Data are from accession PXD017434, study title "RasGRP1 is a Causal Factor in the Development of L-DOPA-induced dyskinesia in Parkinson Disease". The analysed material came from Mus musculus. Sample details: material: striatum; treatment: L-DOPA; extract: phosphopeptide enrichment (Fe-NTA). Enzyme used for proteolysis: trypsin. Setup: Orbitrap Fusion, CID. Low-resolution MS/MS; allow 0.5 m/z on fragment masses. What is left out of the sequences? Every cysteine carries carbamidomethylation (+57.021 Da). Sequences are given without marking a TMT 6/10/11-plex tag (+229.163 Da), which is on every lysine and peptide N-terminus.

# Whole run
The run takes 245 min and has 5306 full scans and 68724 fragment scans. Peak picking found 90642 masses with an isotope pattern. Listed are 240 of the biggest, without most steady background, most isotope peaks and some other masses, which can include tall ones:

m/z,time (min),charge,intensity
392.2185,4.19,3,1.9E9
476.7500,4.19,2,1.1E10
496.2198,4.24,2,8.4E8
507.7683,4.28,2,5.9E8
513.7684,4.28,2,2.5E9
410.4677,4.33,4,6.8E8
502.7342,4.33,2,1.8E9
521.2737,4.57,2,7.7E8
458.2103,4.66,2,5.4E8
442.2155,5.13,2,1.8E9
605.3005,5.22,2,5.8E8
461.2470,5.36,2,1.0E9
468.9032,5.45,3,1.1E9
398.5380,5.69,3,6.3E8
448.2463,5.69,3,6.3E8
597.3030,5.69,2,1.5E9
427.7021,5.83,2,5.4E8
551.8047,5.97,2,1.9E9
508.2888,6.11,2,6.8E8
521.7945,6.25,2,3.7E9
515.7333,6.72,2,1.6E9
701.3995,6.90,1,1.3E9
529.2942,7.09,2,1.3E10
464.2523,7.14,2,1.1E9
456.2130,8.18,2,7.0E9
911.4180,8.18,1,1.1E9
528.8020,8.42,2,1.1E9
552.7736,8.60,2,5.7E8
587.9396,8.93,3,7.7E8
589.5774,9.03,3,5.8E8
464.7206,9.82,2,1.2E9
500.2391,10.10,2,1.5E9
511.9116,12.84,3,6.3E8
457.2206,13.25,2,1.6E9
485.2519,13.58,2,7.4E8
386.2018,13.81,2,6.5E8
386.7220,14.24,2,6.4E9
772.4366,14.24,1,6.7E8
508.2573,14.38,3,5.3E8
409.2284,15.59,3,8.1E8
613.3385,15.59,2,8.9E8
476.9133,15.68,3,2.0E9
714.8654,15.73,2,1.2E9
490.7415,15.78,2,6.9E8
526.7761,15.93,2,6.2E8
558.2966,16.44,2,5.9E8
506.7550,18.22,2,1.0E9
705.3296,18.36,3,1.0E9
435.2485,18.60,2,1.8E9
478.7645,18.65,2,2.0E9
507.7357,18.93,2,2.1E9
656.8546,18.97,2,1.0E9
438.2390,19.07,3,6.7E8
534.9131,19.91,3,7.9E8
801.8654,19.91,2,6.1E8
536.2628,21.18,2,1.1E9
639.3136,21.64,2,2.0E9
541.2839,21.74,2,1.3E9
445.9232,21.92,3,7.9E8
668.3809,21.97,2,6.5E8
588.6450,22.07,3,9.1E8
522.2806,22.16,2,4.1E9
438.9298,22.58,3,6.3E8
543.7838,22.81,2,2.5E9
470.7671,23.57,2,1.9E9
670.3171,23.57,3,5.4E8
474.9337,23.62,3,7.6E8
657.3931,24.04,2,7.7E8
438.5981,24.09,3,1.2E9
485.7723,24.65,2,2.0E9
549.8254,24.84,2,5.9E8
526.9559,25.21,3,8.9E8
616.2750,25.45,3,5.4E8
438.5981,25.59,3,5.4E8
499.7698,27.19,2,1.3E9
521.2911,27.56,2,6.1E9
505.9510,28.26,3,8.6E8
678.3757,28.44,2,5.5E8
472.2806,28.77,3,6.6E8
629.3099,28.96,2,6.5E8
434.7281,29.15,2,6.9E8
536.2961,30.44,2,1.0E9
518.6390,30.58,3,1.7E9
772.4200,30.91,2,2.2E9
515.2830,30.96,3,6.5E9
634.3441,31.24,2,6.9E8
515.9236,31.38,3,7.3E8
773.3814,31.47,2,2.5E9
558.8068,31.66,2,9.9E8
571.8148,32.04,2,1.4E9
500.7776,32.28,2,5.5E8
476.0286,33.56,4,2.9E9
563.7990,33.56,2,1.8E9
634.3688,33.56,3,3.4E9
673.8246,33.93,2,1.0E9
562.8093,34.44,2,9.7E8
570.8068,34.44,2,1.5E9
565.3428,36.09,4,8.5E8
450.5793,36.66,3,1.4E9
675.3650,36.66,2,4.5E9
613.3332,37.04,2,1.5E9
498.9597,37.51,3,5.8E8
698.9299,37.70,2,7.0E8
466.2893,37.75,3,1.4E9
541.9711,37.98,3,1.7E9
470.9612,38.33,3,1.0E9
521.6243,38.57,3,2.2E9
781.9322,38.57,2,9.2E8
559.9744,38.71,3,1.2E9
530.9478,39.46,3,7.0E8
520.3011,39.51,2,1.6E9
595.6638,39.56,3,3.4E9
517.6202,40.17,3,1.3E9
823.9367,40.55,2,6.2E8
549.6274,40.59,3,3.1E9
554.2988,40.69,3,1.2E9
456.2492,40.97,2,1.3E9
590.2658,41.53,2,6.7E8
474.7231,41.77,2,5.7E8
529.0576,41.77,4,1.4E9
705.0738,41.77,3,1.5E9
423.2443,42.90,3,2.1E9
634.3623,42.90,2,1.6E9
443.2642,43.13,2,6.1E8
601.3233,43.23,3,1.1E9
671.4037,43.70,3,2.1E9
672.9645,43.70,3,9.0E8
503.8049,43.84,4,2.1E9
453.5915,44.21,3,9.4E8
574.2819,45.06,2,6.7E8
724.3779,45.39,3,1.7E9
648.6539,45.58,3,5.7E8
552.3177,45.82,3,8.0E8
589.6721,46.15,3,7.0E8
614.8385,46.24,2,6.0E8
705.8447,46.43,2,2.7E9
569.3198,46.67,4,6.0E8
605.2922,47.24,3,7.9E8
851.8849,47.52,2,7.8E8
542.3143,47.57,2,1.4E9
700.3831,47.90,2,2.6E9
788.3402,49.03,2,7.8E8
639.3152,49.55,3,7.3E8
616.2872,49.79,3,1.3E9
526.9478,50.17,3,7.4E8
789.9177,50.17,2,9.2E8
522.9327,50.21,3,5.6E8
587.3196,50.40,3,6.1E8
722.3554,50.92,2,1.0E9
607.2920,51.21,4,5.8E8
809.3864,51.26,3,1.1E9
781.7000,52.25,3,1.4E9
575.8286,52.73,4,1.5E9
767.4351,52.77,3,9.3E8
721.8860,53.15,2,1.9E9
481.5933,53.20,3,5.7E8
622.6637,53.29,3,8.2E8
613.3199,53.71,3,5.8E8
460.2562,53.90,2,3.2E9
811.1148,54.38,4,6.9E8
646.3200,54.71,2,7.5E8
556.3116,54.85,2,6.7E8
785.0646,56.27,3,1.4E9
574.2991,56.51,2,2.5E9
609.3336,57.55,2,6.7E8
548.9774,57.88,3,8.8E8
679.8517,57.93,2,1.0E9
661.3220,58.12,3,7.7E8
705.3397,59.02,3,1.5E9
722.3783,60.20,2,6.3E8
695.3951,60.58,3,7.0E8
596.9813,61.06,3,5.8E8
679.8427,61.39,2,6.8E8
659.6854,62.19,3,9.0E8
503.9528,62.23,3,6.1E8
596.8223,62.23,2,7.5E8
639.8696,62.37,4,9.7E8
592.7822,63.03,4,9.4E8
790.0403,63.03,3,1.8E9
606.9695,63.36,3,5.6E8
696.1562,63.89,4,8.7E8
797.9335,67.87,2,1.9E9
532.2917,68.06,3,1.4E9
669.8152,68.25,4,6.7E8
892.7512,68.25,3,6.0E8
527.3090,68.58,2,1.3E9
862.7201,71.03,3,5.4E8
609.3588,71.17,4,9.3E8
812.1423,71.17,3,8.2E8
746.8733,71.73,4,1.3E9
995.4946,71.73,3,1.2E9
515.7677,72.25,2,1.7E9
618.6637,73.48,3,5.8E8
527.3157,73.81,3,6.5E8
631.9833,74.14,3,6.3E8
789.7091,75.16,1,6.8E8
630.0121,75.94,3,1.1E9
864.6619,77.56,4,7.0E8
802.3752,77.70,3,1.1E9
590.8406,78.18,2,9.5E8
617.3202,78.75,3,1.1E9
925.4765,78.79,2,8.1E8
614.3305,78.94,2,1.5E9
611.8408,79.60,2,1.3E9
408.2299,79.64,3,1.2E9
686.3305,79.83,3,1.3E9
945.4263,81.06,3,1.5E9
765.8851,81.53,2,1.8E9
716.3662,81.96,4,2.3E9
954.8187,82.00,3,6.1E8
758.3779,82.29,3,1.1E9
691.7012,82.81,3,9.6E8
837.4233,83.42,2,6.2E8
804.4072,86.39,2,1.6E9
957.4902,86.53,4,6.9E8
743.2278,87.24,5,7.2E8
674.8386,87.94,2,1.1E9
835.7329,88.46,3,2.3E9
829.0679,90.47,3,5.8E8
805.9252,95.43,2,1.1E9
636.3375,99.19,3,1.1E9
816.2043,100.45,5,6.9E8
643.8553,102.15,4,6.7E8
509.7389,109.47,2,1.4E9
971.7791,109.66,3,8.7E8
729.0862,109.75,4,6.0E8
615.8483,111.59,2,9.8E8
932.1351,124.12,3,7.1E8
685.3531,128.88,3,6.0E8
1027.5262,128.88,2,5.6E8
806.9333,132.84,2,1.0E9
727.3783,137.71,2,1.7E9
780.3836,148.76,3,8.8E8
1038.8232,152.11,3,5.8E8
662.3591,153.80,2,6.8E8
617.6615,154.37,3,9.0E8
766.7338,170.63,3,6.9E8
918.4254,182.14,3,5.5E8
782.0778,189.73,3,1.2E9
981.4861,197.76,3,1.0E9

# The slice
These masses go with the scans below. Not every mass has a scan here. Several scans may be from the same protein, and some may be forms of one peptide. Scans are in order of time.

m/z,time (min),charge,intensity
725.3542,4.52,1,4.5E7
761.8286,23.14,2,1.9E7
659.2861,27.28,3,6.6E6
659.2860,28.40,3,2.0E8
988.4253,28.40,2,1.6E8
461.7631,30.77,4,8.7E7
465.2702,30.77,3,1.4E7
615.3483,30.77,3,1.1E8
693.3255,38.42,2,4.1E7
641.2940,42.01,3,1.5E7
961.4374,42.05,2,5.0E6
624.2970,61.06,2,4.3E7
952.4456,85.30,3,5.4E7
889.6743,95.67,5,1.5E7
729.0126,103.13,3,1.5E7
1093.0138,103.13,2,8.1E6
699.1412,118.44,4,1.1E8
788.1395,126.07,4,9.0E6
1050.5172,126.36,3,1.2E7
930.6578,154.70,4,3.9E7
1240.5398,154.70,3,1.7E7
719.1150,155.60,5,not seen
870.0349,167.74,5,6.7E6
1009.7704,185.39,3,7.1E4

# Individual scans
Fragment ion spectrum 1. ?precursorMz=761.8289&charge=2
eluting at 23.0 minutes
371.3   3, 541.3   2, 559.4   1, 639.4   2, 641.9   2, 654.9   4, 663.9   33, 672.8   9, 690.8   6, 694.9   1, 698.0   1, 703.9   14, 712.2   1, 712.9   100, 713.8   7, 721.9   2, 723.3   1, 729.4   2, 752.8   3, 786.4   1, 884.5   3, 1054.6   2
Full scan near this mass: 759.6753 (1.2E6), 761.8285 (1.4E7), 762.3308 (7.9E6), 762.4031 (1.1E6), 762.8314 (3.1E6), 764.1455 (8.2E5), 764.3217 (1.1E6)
Top candidate: ESS(ph)RDTS(ph)PVR [0.25]; else ES(ph)SRDTS(ph)PVR [0.25]
Too few site-determining ions to place the modification firmly.
Source protein: CLIP-associating protein 2 (Clasp2, Q8BRT1), if the peptide is right
Fragment matches, assuming the first: 371.3 -> y3, 639.4 -> y5, 884.5 -> b5, 541.3 -> y5-H3PO4, 786.4 -> b5-H3PO4, 1054.6 -> b7-H3PO4, 712.9 -> prec-H3PO4 2+, 752.8 -> prec-H2O 2+

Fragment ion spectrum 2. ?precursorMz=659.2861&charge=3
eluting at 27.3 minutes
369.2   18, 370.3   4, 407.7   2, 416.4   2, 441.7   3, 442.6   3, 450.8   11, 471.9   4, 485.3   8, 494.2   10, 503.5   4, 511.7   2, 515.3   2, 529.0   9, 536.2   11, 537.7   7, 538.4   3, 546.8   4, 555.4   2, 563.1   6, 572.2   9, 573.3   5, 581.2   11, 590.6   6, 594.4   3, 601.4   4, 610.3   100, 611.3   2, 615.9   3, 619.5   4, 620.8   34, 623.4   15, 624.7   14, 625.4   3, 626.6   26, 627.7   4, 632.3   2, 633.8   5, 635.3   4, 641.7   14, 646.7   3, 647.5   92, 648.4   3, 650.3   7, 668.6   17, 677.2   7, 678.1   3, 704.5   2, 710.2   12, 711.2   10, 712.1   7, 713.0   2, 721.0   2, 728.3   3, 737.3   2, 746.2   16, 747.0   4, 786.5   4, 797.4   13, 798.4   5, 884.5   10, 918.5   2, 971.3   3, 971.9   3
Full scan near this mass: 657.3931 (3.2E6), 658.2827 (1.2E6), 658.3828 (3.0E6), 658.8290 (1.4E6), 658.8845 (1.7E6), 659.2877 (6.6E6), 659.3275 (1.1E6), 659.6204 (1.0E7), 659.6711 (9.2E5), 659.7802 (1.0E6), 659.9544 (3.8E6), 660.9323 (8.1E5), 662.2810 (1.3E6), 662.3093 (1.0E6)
Top candidate: ASDSGPSSSSSSSSS(ph)PPR [0.95]
Source protein: Drebrin (Dbn1, Q9QXS6)
Fragment matches: 369.2 -> y3, 536.2 -> y4, 623.4 -> y5, 710.2 -> y6, 797.4 -> y7, 884.5 -> y8, 647.5 -> b5, 918.5 -> b8, 485.3 -> b3-H2O, 572.2 -> b4-H2O, 494.2 -> b9-H2O 2+, 581.2 -> b11-H2O 2+, 668.6 -> b13-H2O 2+, 648.4 -> b5 isotope, 798.4 -> y7 isotope

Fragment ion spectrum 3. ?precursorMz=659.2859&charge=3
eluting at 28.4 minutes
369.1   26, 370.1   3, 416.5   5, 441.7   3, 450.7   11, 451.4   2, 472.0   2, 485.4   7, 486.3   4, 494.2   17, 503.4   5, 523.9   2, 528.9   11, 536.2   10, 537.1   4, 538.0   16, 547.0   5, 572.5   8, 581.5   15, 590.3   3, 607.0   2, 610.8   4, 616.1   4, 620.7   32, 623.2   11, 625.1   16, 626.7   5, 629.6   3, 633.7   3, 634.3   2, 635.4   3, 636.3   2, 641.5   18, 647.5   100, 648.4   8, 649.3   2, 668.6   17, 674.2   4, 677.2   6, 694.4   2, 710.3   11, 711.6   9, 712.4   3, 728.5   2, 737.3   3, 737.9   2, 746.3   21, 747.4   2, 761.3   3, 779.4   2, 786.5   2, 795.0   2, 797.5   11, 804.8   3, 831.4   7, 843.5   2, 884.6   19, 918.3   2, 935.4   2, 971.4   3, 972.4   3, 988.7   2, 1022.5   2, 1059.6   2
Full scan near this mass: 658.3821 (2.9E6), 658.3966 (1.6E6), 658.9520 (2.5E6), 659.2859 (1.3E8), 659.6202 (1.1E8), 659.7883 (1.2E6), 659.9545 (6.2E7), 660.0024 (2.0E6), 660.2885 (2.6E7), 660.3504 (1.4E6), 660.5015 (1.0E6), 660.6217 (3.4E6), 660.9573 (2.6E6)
Same precursor as scan 2. Recurring here: that scan's b5, b8, y3, y4, y5, y6, y7 and y8.
Top candidate: ASDSGPSSSSSSSSS(ph)PPR [0.90]; else ASDSGPSSSSSSSS(ph)SPPR [0.05]
Too few site-determining ions to place the modification firmly.
Source protein: Drebrin (Dbn1, Q9QXS6)
Fragment matches, assuming the first: 369.1 -> y3, 536.2 -> y4, 623.2 -> y5, 710.3 -> y6, 797.5 -> y7, 884.6 -> y8, 971.4 -> y9, 737.3 -> y15 2+, 647.5 -> b5, 831.4 -> b7, 918.3 -> b8, 538.0 -> b10-H2O 2+, 581.5 -> b11-H2O 2+, 625.1 -> b12-H2O 2+, 668.6 -> b13-H2O 2+, 370.1 -> y3 isotope, 537.1 -> y4 isotope, 648.4 -> b5 isotope

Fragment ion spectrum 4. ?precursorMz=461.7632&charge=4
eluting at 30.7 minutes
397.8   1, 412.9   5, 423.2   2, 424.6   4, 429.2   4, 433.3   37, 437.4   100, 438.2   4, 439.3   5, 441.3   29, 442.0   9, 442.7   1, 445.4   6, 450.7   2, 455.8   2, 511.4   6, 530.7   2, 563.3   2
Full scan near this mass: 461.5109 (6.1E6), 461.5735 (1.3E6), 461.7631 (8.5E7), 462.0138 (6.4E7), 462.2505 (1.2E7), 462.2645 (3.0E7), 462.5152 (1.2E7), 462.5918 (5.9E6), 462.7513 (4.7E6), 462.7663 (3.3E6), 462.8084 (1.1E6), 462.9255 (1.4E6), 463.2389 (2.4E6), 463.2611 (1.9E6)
Top candidate: unassigned

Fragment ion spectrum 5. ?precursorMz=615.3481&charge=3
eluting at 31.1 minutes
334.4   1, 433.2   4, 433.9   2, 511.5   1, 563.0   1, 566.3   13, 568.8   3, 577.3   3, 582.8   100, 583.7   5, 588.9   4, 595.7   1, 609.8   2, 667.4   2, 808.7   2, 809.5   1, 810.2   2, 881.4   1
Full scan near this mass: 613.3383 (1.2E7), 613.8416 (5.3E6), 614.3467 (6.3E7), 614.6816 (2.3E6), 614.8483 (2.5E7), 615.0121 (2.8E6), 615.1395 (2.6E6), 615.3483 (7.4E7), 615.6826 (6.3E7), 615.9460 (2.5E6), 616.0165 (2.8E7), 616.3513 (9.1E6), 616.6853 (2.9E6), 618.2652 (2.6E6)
Top candidate: KGPAS(ph)PTRPAAPR [0.35]
Source protein: Isoform 6 of Dynamin-1 (Dnm1, P39053-6), if the peptide is right
Fragment matches: 433.2 -> y8 2+, 582.8 -> prec-H3PO4 3+

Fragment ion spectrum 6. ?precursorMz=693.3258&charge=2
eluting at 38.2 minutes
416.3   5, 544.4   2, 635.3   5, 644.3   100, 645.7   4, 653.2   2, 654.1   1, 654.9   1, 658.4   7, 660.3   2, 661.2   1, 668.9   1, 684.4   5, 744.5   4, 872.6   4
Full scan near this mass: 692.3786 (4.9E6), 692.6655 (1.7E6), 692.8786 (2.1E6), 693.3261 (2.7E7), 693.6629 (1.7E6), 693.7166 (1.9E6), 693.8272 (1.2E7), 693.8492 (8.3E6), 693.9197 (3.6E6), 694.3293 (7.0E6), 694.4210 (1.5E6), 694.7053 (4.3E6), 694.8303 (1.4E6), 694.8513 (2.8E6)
Top candidate: MVSQS(ph)QPGSR [0.30]; else MVS(ph)QSQPGSR [0.30]
Too few site-determining ions to place the modification firmly.
Source protein: CLIP-associating protein 2 (Clasp2, Q8BRT1), if the peptide is right
Fragment matches, assuming the first: 416.3 -> y4, 658.4 -> b4-NH3, 744.5 -> b5-H3PO4, 872.6 -> b6-H3PO4, 644.3 -> prec-H3PO4 2+, 684.4 -> prec-H2O 2+

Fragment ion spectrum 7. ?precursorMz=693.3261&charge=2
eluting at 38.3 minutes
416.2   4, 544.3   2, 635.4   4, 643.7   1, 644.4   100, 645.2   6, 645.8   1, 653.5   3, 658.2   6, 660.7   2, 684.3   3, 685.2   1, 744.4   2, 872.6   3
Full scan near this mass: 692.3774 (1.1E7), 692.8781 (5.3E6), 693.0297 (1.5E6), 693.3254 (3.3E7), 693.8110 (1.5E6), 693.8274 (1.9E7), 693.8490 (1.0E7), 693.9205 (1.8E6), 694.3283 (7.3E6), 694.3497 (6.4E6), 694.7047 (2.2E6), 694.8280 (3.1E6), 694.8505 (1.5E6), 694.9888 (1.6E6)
Top candidate: MVS(ph)QSQPGSR [0.30]; else MVSQS(ph)QPGSR [0.30]
Too few site-determining ions to place the modification firmly.
Source protein: CLIP-associating protein 2 (Clasp2, Q8BRT1), if the peptide is right
Fragment matches, assuming the first: 416.2 -> y4, 744.4 -> b5-H3PO4, 872.6 -> b6-H3PO4, 644.4 -> prec-H3PO4 2+, 684.3 -> prec-H2O 2+

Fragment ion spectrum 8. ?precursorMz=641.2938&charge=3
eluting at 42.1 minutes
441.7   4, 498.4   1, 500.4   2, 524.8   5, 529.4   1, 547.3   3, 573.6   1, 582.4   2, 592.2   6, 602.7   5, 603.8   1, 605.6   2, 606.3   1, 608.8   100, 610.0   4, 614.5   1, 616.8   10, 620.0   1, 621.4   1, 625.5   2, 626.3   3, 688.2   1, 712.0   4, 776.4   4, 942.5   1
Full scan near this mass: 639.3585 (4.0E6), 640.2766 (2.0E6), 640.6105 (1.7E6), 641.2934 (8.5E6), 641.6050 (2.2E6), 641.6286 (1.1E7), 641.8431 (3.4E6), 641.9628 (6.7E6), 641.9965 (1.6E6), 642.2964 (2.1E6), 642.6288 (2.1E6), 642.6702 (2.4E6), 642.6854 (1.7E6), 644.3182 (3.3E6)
Top candidate: SDDTQPS(ph)PERPMPR [0.90]
Source protein: RIMS-binding protein 2 (Rimbp2, A0A571BDA2)
Fragment matches: 500.4 -> y4, 441.7 -> y7 2+, 547.3 -> b3, 776.4 -> b5, 524.8 -> y9-H3PO4 2+, 942.5 -> b7-H3PO4, 608.8 -> prec-H3PO4 3+

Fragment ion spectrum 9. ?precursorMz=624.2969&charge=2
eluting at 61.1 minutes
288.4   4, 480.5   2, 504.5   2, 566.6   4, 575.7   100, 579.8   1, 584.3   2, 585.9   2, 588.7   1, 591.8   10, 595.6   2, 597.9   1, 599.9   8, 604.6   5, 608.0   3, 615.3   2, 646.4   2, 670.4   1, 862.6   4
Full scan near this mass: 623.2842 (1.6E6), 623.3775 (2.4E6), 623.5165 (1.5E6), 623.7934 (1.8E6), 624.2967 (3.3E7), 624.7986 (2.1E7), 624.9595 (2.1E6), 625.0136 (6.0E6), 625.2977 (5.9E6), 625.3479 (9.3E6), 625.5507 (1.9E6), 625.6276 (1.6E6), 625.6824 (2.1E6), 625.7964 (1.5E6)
Top candidate: SYPS(ph)SELR [0.50]; else SYPSS(ph)ELR [0.30]; else S(ph)YPSSELR [0.10]
Too few site-determining ions to place the modification firmly.
Source protein: H(+)/Cl(-) exchange transporter 6 (Clcn6, O35454)
Fragment matches, assuming the first: 288.4 -> y2, 670.4 -> y6-H3PO4, 646.4 -> b4-H3PO4, 862.6 -> b6-H3PO4, 575.7 -> prec-H3PO4 2+

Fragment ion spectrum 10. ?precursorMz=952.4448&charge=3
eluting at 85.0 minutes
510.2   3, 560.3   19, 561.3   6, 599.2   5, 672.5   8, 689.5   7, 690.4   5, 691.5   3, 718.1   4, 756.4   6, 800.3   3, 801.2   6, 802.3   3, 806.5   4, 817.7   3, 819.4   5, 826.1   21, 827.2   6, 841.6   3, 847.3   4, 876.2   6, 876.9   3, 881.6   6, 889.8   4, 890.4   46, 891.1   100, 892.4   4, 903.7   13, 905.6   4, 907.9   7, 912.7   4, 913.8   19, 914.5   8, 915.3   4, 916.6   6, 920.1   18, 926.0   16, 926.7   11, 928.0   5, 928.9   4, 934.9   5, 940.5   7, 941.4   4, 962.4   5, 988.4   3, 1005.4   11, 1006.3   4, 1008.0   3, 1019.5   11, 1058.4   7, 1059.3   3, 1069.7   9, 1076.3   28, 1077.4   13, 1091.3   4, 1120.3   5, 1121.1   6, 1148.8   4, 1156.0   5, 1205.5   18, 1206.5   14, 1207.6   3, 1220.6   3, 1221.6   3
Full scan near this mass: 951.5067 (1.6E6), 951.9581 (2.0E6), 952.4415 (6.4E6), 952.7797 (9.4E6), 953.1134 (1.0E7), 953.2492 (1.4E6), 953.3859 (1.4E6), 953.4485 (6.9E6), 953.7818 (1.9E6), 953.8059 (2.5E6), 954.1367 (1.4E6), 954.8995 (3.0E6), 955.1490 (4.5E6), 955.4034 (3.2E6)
Top candidate: no peptide assigned

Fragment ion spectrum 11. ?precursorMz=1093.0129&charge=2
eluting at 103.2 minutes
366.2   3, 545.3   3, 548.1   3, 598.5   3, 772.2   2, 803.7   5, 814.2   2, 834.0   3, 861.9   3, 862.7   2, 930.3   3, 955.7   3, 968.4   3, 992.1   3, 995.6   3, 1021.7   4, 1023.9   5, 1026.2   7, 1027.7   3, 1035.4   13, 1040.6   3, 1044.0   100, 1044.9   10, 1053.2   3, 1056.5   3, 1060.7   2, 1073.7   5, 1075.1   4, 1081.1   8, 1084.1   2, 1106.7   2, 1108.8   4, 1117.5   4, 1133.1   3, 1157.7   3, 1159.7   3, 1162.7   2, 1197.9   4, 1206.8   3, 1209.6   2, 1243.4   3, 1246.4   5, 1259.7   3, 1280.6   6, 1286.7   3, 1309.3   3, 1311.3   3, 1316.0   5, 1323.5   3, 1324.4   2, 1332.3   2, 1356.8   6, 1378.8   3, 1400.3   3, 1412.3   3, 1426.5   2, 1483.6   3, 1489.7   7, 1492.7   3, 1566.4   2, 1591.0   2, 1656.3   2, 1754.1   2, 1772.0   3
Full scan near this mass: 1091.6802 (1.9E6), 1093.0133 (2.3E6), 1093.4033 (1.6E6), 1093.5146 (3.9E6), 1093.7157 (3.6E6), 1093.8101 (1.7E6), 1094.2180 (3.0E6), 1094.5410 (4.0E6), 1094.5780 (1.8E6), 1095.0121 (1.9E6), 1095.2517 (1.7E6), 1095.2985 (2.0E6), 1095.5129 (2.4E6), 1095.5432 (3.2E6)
Top candidate: S(ph)PSDSSTASTPIAEQIER [0.70]; else SPS(ph)DSSTASTPIAEQIER [0.15]
Too few site-determining ions to place the modification firmly.
Source protein: Drebrin (Dbn1, Q9QXS6)
Fragment matches, assuming the first: 545.3 -> y4, 955.7 -> y8, 1316.0 -> y12, 1197.9 -> y11-NH3, 1772.0 -> y17-NH3, 598.5 -> b4-H3PO4, 1044.0 -> prec-H3PO4 2+

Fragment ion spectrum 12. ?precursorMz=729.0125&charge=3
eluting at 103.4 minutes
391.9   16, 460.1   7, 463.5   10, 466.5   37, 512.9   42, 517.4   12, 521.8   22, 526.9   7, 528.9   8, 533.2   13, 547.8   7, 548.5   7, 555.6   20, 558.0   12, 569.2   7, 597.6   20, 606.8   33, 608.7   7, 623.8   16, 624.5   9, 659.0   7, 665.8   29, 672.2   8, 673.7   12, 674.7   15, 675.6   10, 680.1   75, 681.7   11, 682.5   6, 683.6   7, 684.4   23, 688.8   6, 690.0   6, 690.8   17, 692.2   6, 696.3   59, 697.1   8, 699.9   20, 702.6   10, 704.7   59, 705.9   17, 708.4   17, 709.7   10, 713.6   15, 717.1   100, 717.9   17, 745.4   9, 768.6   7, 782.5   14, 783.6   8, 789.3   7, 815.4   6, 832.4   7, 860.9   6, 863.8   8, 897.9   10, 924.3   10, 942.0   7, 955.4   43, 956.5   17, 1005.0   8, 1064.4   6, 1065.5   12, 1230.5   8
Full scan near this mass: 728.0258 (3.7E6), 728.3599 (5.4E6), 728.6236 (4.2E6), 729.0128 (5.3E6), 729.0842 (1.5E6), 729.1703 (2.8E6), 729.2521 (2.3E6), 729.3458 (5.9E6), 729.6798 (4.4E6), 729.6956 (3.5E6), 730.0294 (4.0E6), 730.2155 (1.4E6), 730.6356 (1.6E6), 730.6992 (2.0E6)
Top candidate: S(ph)PSDSSTASTPIAEQIER [0.50]; else SPS(ph)DSSTASTPIAEQIER [0.25]; else SPSDS(ph)STASTPIAEQIER [0.05]
Too few site-determining ions to place the modification firmly.
Source protein: Drebrin (Dbn1, Q9QXS6)
Fragment matches, assuming the first: 955.4 -> y8, 528.9 -> y9 2+, 1230.5 -> b10, 606.8 -> b10-H2O 2+, 745.4 -> y6 or y14 2+, 956.5 -> y8 isotope

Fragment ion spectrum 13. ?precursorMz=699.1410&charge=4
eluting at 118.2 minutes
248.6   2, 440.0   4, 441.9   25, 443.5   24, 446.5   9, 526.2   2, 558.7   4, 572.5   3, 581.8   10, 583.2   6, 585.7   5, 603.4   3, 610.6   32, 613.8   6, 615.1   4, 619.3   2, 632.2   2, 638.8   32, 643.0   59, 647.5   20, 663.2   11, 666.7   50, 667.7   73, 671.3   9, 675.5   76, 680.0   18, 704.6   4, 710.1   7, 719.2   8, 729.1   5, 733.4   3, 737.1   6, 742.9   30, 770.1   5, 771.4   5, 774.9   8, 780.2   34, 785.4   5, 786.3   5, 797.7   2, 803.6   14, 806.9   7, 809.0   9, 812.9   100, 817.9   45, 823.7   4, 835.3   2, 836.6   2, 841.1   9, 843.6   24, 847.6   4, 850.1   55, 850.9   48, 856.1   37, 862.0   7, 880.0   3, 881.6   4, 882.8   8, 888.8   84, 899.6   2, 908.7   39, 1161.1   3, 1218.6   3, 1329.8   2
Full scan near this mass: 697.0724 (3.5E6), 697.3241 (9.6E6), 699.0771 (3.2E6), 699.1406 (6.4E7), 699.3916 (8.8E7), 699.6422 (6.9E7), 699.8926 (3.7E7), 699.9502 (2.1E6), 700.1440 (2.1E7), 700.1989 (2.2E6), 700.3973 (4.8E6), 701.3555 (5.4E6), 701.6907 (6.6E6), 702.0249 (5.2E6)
Top candidate: KGPASPT(ph)RPAAPRPTEAPLLDL [0.45]; else KGPAS(ph)PTRPAAPRPTEAPLLDL [0.35]; else KGPASPTRPAAPRPT(ph)EAPLLDL [0.10]
Too few site-determining ions to place the modification firmly.
Source protein: Isoform 6 of Dynamin-1 (Dnm1, P39053-6)
Fragment matches, assuming the first: 809.0 -> y15 2+, 667.7 -> b8 2+, 675.5 -> b15 3+, 1161.1 -> b18 2+, 850.1 -> b20 3+, 881.6 -> b5-H2O, 786.3 -> b12-H3PO4 2+, 643.0 -> b15-H3PO4 3+

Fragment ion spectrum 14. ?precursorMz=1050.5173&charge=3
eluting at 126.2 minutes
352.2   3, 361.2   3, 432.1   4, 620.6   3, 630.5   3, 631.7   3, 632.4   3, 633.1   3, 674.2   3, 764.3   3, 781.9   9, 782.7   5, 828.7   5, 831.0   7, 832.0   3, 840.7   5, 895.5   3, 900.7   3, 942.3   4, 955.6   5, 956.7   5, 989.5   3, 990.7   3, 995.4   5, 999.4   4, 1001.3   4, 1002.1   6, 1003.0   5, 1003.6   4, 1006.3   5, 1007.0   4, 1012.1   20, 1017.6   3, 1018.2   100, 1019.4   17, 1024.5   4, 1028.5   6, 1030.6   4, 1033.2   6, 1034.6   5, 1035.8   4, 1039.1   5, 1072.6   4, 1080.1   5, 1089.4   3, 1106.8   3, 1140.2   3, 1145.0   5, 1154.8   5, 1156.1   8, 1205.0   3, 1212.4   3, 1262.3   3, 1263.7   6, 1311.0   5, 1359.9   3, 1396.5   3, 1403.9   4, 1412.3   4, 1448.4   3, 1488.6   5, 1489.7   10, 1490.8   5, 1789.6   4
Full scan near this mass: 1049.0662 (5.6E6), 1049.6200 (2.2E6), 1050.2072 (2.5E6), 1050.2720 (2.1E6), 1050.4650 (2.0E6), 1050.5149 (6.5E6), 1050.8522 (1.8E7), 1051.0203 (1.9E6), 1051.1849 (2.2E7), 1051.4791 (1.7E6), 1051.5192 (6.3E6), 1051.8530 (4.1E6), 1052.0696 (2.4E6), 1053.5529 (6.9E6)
Top candidate: MAPTPIPTRS(ph)PSDSSTASTPIAEQIER [0.85]; else MAPTPIPT(ph)RSPSDSSTASTPIAEQIER [0.10]
Too few site-determining ions to place the modification firmly.
Source protein: Drebrin (Dbn1, Q9QXS6)
Fragment matches, assuming the first: 955.6 -> y8, 1489.7 -> y14, 1359.9 -> y25 2+, 630.5 -> b4, 831.0 -> b13 2+, 1488.6 -> b26 2+, 1106.8 -> y21-H3PO4 2+, 1262.3 -> y24-H3PO4 2+, 1263.7 -> b10-H3PO4, 632.4 -> b10-H3PO4 2+, 781.9 -> b13-H3PO4 2+, 1018.2 -> prec-H3PO4 3+, 1490.8 -> y14 isotope

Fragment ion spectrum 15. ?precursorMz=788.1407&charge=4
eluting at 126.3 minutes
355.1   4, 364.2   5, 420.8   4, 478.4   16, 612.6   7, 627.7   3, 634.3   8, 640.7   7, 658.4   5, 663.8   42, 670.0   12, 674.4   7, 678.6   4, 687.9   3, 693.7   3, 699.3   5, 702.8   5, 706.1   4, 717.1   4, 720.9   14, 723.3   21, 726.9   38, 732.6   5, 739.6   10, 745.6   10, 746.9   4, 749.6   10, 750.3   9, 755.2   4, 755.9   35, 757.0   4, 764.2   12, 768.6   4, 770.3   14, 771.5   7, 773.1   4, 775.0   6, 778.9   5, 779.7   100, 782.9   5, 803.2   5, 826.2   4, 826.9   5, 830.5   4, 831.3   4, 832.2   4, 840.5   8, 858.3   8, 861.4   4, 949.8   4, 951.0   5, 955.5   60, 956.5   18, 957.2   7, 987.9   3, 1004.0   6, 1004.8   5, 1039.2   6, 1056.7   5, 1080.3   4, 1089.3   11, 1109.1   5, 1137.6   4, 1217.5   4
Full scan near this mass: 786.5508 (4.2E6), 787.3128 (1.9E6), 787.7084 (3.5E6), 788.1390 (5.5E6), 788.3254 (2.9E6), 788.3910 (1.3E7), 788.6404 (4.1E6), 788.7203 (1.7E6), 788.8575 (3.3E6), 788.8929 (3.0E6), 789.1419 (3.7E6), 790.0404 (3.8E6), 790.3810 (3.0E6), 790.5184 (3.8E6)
Top candidate: MAPTPIPTRS(ph)PSDSSTASTPIAEQIER [0.35]; else MAPTPIPTRSPSDSS(ph)TASTPIAEQIER [0.15]; else MAPTPIPTRSPS(ph)DSSTASTPIAEQIER [0.10]; else MAPTPIPTRSPSDS(ph)STASTPIAEQIER [0.10]
Too few site-determining ions to place the modification firmly.
Source protein: Drebrin (Dbn1, Q9QXS6), if the peptide is right
Fragment matches, assuming the first: 674.4 -> y5, 858.3 -> y7, 955.5 -> y8, 478.4 -> y8 2+, 840.5 -> b6, 1004.0 -> b17 2+, 1089.3 -> b19-H2O 2+, 745.6 -> y14 2+ or y6, 956.5 -> y8 isotope

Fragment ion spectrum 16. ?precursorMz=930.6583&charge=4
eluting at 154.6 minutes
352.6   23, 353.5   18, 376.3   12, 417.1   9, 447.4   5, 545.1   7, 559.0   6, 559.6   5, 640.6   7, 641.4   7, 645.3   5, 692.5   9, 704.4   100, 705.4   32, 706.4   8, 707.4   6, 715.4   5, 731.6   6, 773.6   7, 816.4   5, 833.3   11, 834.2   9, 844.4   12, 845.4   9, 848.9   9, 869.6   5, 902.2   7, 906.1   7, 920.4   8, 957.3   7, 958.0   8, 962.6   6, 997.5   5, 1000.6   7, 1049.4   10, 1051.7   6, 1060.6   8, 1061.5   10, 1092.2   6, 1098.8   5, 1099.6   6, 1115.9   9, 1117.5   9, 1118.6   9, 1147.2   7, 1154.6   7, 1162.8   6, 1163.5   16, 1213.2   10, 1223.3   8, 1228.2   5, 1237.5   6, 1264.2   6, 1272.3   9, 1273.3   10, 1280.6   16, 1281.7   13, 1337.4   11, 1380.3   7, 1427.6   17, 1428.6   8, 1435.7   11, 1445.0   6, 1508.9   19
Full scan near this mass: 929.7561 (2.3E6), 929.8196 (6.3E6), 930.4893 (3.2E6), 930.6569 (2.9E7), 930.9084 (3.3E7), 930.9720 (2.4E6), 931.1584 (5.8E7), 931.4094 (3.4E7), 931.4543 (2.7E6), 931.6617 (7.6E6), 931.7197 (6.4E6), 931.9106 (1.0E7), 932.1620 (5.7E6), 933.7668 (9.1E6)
Top candidate: EGTQQASEGYFS(ph)QSQEEEFAQSEEPCAK [0.45]; else EGTQQASEGYFSQS(ph)QEEEFAQSEEPCAK [0.45]
Too few site-determining ions to place the modification firmly.
Source protein: a variant or close relative of Drebrin (Dbn1, Q9QXS6)
Fragment matches, assuming the first: 376.3 -> y1, 447.4 -> y2, 704.4 -> y4, 352.6 -> y4 2+, 833.3 -> y5, 417.1 -> y5 2+, 645.3 -> b4, 844.4 -> b6, 1060.6 -> b8, 1117.5 -> b9, 1280.6 -> b10, 1427.6 -> b11, 1272.3 -> b20 2+, 1508.9 -> b24 2+, 1099.6 -> b9-H2O, 920.4 -> b15-H3PO4 2+, 1049.4 -> y7 or b17-H3PO4 2+, 705.4 -> y4 isotope, 1281.7 -> b10 isotope, 1428.6 -> b11 isotope

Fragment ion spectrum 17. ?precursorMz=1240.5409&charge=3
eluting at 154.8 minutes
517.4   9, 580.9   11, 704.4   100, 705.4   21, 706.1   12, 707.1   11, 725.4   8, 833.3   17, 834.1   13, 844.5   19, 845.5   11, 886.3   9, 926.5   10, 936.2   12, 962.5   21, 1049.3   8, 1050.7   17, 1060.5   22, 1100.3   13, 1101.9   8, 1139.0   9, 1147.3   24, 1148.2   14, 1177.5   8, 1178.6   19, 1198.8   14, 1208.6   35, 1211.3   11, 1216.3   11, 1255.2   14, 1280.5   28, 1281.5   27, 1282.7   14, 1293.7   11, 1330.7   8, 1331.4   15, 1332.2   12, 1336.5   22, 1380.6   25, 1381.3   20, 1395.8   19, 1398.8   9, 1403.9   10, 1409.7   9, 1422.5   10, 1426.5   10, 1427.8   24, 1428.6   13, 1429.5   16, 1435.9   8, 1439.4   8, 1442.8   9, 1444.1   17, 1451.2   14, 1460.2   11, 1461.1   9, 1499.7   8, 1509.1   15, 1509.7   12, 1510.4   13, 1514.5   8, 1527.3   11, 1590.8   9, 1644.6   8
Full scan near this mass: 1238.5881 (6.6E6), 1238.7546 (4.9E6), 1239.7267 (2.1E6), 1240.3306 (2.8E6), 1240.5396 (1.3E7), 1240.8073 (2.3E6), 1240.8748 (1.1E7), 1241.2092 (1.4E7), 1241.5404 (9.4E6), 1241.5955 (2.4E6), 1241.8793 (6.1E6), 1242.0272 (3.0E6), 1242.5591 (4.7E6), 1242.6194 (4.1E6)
Top candidate: EGTQQASEGYFSQS(ph)QEEEFAQSEEPCAK [0.55]; else EGTQQASEGYFS(ph)QSQEEEFAQSEEPCAK [0.30]
Too few site-determining ions to place the modification firmly.
Source protein: a variant or close relative of Drebrin (Dbn1, Q9QXS6)
Fragment matches, assuming the first: 704.4 -> y4, 833.3 -> y5, 962.5 -> y6, 1177.5 -> y8, 1395.8 -> y10, 1147.3 -> y17 2+, 517.4 -> b3, 844.5 -> b6, 1060.5 -> b8, 1280.5 -> b10, 1427.8 -> b11, 1444.1 -> b23 2+, 1509.1 -> b24 2+, 1409.7 -> b11-H2O, 1499.7 -> b24-H2O 2+, 705.4 -> y4 isotope, 845.5 -> b6 isotope, 1281.5 -> b10 isotope, 1428.6 -> b11 isotope

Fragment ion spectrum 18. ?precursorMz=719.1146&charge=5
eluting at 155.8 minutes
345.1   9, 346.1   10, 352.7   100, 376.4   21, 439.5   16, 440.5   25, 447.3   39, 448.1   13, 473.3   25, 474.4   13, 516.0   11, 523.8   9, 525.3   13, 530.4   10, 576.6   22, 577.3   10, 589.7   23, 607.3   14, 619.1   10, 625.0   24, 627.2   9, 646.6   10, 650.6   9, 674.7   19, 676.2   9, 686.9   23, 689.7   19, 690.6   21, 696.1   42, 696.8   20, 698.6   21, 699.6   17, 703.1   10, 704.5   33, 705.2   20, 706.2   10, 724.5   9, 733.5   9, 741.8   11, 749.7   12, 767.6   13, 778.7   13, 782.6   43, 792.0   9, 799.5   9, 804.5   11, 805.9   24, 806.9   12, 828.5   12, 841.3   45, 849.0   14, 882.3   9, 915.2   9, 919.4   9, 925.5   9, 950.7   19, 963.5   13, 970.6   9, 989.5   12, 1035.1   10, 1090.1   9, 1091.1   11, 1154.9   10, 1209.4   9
Top candidate: EGTQASEGYFS(ph)QSQEEEFAQSEEPCAK [0.40]; else EGTQASEGYFSQS(ph)QEEEFAQSEEPCAK [0.20]; else EGTQASEGY(ph)FSQSQEEEFAQSEEPCAK [0.15]; else EGTQAS(ph)EGYFSQSQEEEFAQSEEPCAK [0.05]
Too few site-determining ions to place the modification firmly.
Source protein: Drebrin (Dbn1, Q9QXS6), if the peptide is right
Fragment matches, assuming the first: 376.4 -> y1, 447.3 -> y2, 607.3 -> y3, 704.5 -> y4, 352.7 -> y4 2+, 625.0 -> y9 2+, 989.5 -> b8, 841.3 -> b13 2+

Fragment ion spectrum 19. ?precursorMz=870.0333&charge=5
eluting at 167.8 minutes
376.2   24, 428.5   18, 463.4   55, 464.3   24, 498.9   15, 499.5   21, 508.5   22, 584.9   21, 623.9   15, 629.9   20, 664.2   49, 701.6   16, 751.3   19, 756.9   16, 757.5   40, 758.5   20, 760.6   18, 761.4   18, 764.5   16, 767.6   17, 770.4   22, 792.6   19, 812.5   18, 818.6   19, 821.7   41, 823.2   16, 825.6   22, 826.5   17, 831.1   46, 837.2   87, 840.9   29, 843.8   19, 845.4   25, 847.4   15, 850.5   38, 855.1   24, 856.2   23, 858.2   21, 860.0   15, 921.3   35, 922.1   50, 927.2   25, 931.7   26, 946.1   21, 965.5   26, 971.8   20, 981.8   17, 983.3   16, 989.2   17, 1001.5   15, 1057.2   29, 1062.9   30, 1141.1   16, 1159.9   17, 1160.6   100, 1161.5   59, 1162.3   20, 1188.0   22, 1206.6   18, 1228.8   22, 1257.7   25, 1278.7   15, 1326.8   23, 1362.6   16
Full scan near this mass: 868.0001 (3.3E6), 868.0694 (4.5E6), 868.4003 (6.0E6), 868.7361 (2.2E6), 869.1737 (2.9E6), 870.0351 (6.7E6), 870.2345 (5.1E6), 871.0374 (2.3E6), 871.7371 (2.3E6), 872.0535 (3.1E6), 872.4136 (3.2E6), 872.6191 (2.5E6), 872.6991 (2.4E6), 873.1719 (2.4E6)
Top candidate: ALDEVTSSQPPPPPPPPPPTQEAQETTPS(ph)LDEELSK selected as M+1 [0.40]; else ALDEVTSSQPPPPPPPPPPTQEAQETT(ph)PSLDEELSK selected as M+1 [0.25]; else ALDEVTSSQPPPPPPPPPPTQEAQETTPSLDEELS(ph)K selected as M+1 [0.05]; else ALDEVTSSQPPPPPPPPPPTQEAQET(ph)TPSLDEELSK selected as M+1 [0.05]
Too few site-determining ions to place the modification firmly.
Source protein: Drebrin (Dbn1, Q9QXS6), if the peptide is right
Fragment matches, assuming the first: 376.2 -> y1, 463.4 -> y2, 1326.8 -> y9, 664.2 -> y9 2+, 757.5 -> b5, 1160.6 -> b9, 1257.7 -> b10, 931.7 -> y6-H2O, 1228.8 -> y9-H3PO4, 850.5 -> prec-H3PO4 5+, 464.3 -> y2 isotope, 758.5 -> b5 isotope, 1161.5 -> b9 isotope

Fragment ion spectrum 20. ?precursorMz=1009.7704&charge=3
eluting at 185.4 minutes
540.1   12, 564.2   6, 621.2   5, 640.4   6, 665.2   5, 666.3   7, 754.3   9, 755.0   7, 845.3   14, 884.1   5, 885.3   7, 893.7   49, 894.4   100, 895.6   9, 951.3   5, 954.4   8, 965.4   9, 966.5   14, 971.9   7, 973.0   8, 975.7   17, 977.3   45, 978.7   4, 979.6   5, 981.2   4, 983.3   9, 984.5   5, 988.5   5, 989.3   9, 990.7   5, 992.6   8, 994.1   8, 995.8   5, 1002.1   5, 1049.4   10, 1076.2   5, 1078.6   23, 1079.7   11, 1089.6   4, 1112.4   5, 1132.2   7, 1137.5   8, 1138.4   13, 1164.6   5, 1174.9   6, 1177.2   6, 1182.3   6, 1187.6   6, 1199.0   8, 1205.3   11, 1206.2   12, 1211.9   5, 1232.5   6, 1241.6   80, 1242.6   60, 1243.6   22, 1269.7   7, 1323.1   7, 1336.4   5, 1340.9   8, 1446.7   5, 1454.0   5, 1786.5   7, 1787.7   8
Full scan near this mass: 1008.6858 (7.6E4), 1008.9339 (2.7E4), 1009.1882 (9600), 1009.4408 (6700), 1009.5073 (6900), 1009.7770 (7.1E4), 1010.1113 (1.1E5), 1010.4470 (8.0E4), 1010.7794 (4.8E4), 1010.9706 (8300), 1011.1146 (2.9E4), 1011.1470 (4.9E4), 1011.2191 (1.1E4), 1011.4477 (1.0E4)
Top candidate: YTPYPNLYPDQS(ph)PSEDWTMEER [0.95]; else YTPYPNLYPDQSPS(ph)EDWTMEER [0.05]
Too few site-determining ions to place the modification firmly.
Source protein: H(+)/Cl(-) exchange transporter 6 (Clcn6, O35454)
Fragment matches, assuming the first: 564.2 -> y4, 665.2 -> y5, 966.5 -> y7, 640.4 -> y10 2+, 1446.7 -> y11, 845.3 -> y13 2+, 1786.5 -> y14, 893.7 -> y14 2+, 975.7 -> y15 2+, 1137.5 -> y18 2+, 754.3 -> b4, 965.4 -> b6, 1078.6 -> b7, 540.1 -> b7 2+, 1241.6 -> b8, 1232.5 -> b18 2+, 1164.6 -> y9-H2O, 983.3 -> y16-H3PO4 2+, 977.3 -> prec-H3PO4 3+, 1079.7 -> b7 isotope, 1242.6 -> b8 isotope, 1787.7 -> y14 isotope

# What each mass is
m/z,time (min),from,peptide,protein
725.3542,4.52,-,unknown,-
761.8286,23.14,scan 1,ESS(ph)RDTS(ph)PVR (only a guess),"Clasp2, if the peptide is right"
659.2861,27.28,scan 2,ASDSGPSSSSSSSSS(ph)PPR,Dbn1
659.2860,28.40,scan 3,ASDSGPSSSSSSSSS(ph)PPR (site uncertain),Dbn1
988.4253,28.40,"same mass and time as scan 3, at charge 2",ASDSGPSSSSSSSSS(ph)PPR (site uncertain),Dbn1
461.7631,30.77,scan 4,unknown,-
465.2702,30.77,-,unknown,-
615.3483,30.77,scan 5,KGPAS(ph)PTRPAAPR (only a guess),"Dnm1, if the peptide is right"
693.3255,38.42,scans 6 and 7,MVSQS(ph)QPGSR (only a guess),"Clasp2, if the peptide is right"
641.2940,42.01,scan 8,SDDTQPS(ph)PERPMPR,Rimbp2
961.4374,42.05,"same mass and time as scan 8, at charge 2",SDDTQPS(ph)PERPMPR,Rimbp2
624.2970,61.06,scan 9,SYPS(ph)SELR (site uncertain),Clcn6
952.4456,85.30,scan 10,unknown,-
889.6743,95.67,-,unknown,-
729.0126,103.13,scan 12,S(ph)PSDSSTASTPIAEQIER (site uncertain),Dbn1
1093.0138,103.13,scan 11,S(ph)PSDSSTASTPIAEQIER (site uncertain),Dbn1
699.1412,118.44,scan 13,KGPASPT(ph)RPAAPRPTEAPLLDL (site uncertain),Dnm1
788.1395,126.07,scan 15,MAPTPIPTRS(ph)PSDSSTASTPIAEQIER (only a guess),"Dbn1, if the peptide is right"
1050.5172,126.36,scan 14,MAPTPIPTRS(ph)PSDSSTASTPIAEQIER (site uncertain),Dbn1
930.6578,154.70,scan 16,EGTQQASEGYFS(ph)QSQEEEFAQSEEPCAK (site uncertain),a variant or close relative of Dbn1
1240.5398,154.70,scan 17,EGTQQASEGYFSQS(ph)QEEEFAQSEEPCAK (site uncertain),a variant or close relative of Dbn1
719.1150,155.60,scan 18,EGTQASEGYFS(ph)QSQEEEFAQSEEPCAK (only a guess),"Dbn1, if the peptide is right"
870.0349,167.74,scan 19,ALDEVTSSQPPPPPPPPPPTQEAQETTPS(ph)LDEELSK selected as M+1 (only a guess),"Dbn1, if the peptide is right"
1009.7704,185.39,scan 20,YTPYPNLYPDQS(ph)PSEDWTMEER (site uncertain),Clcn6

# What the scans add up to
- Scans 2, 3, 11, 12, 14, 16 and 17: 4 peptides of Drebrin (Dbn1, Q9QXS6) or of its close relatives. Scans 15, 18 and 19 may belong here too.
- Scans 9 and 20: 2 peptides of H(+)/Cl(-) exchange transporter 6 (Clcn6, O35454). These scans cover residues 681-688 and 715-736 of its 870 residues.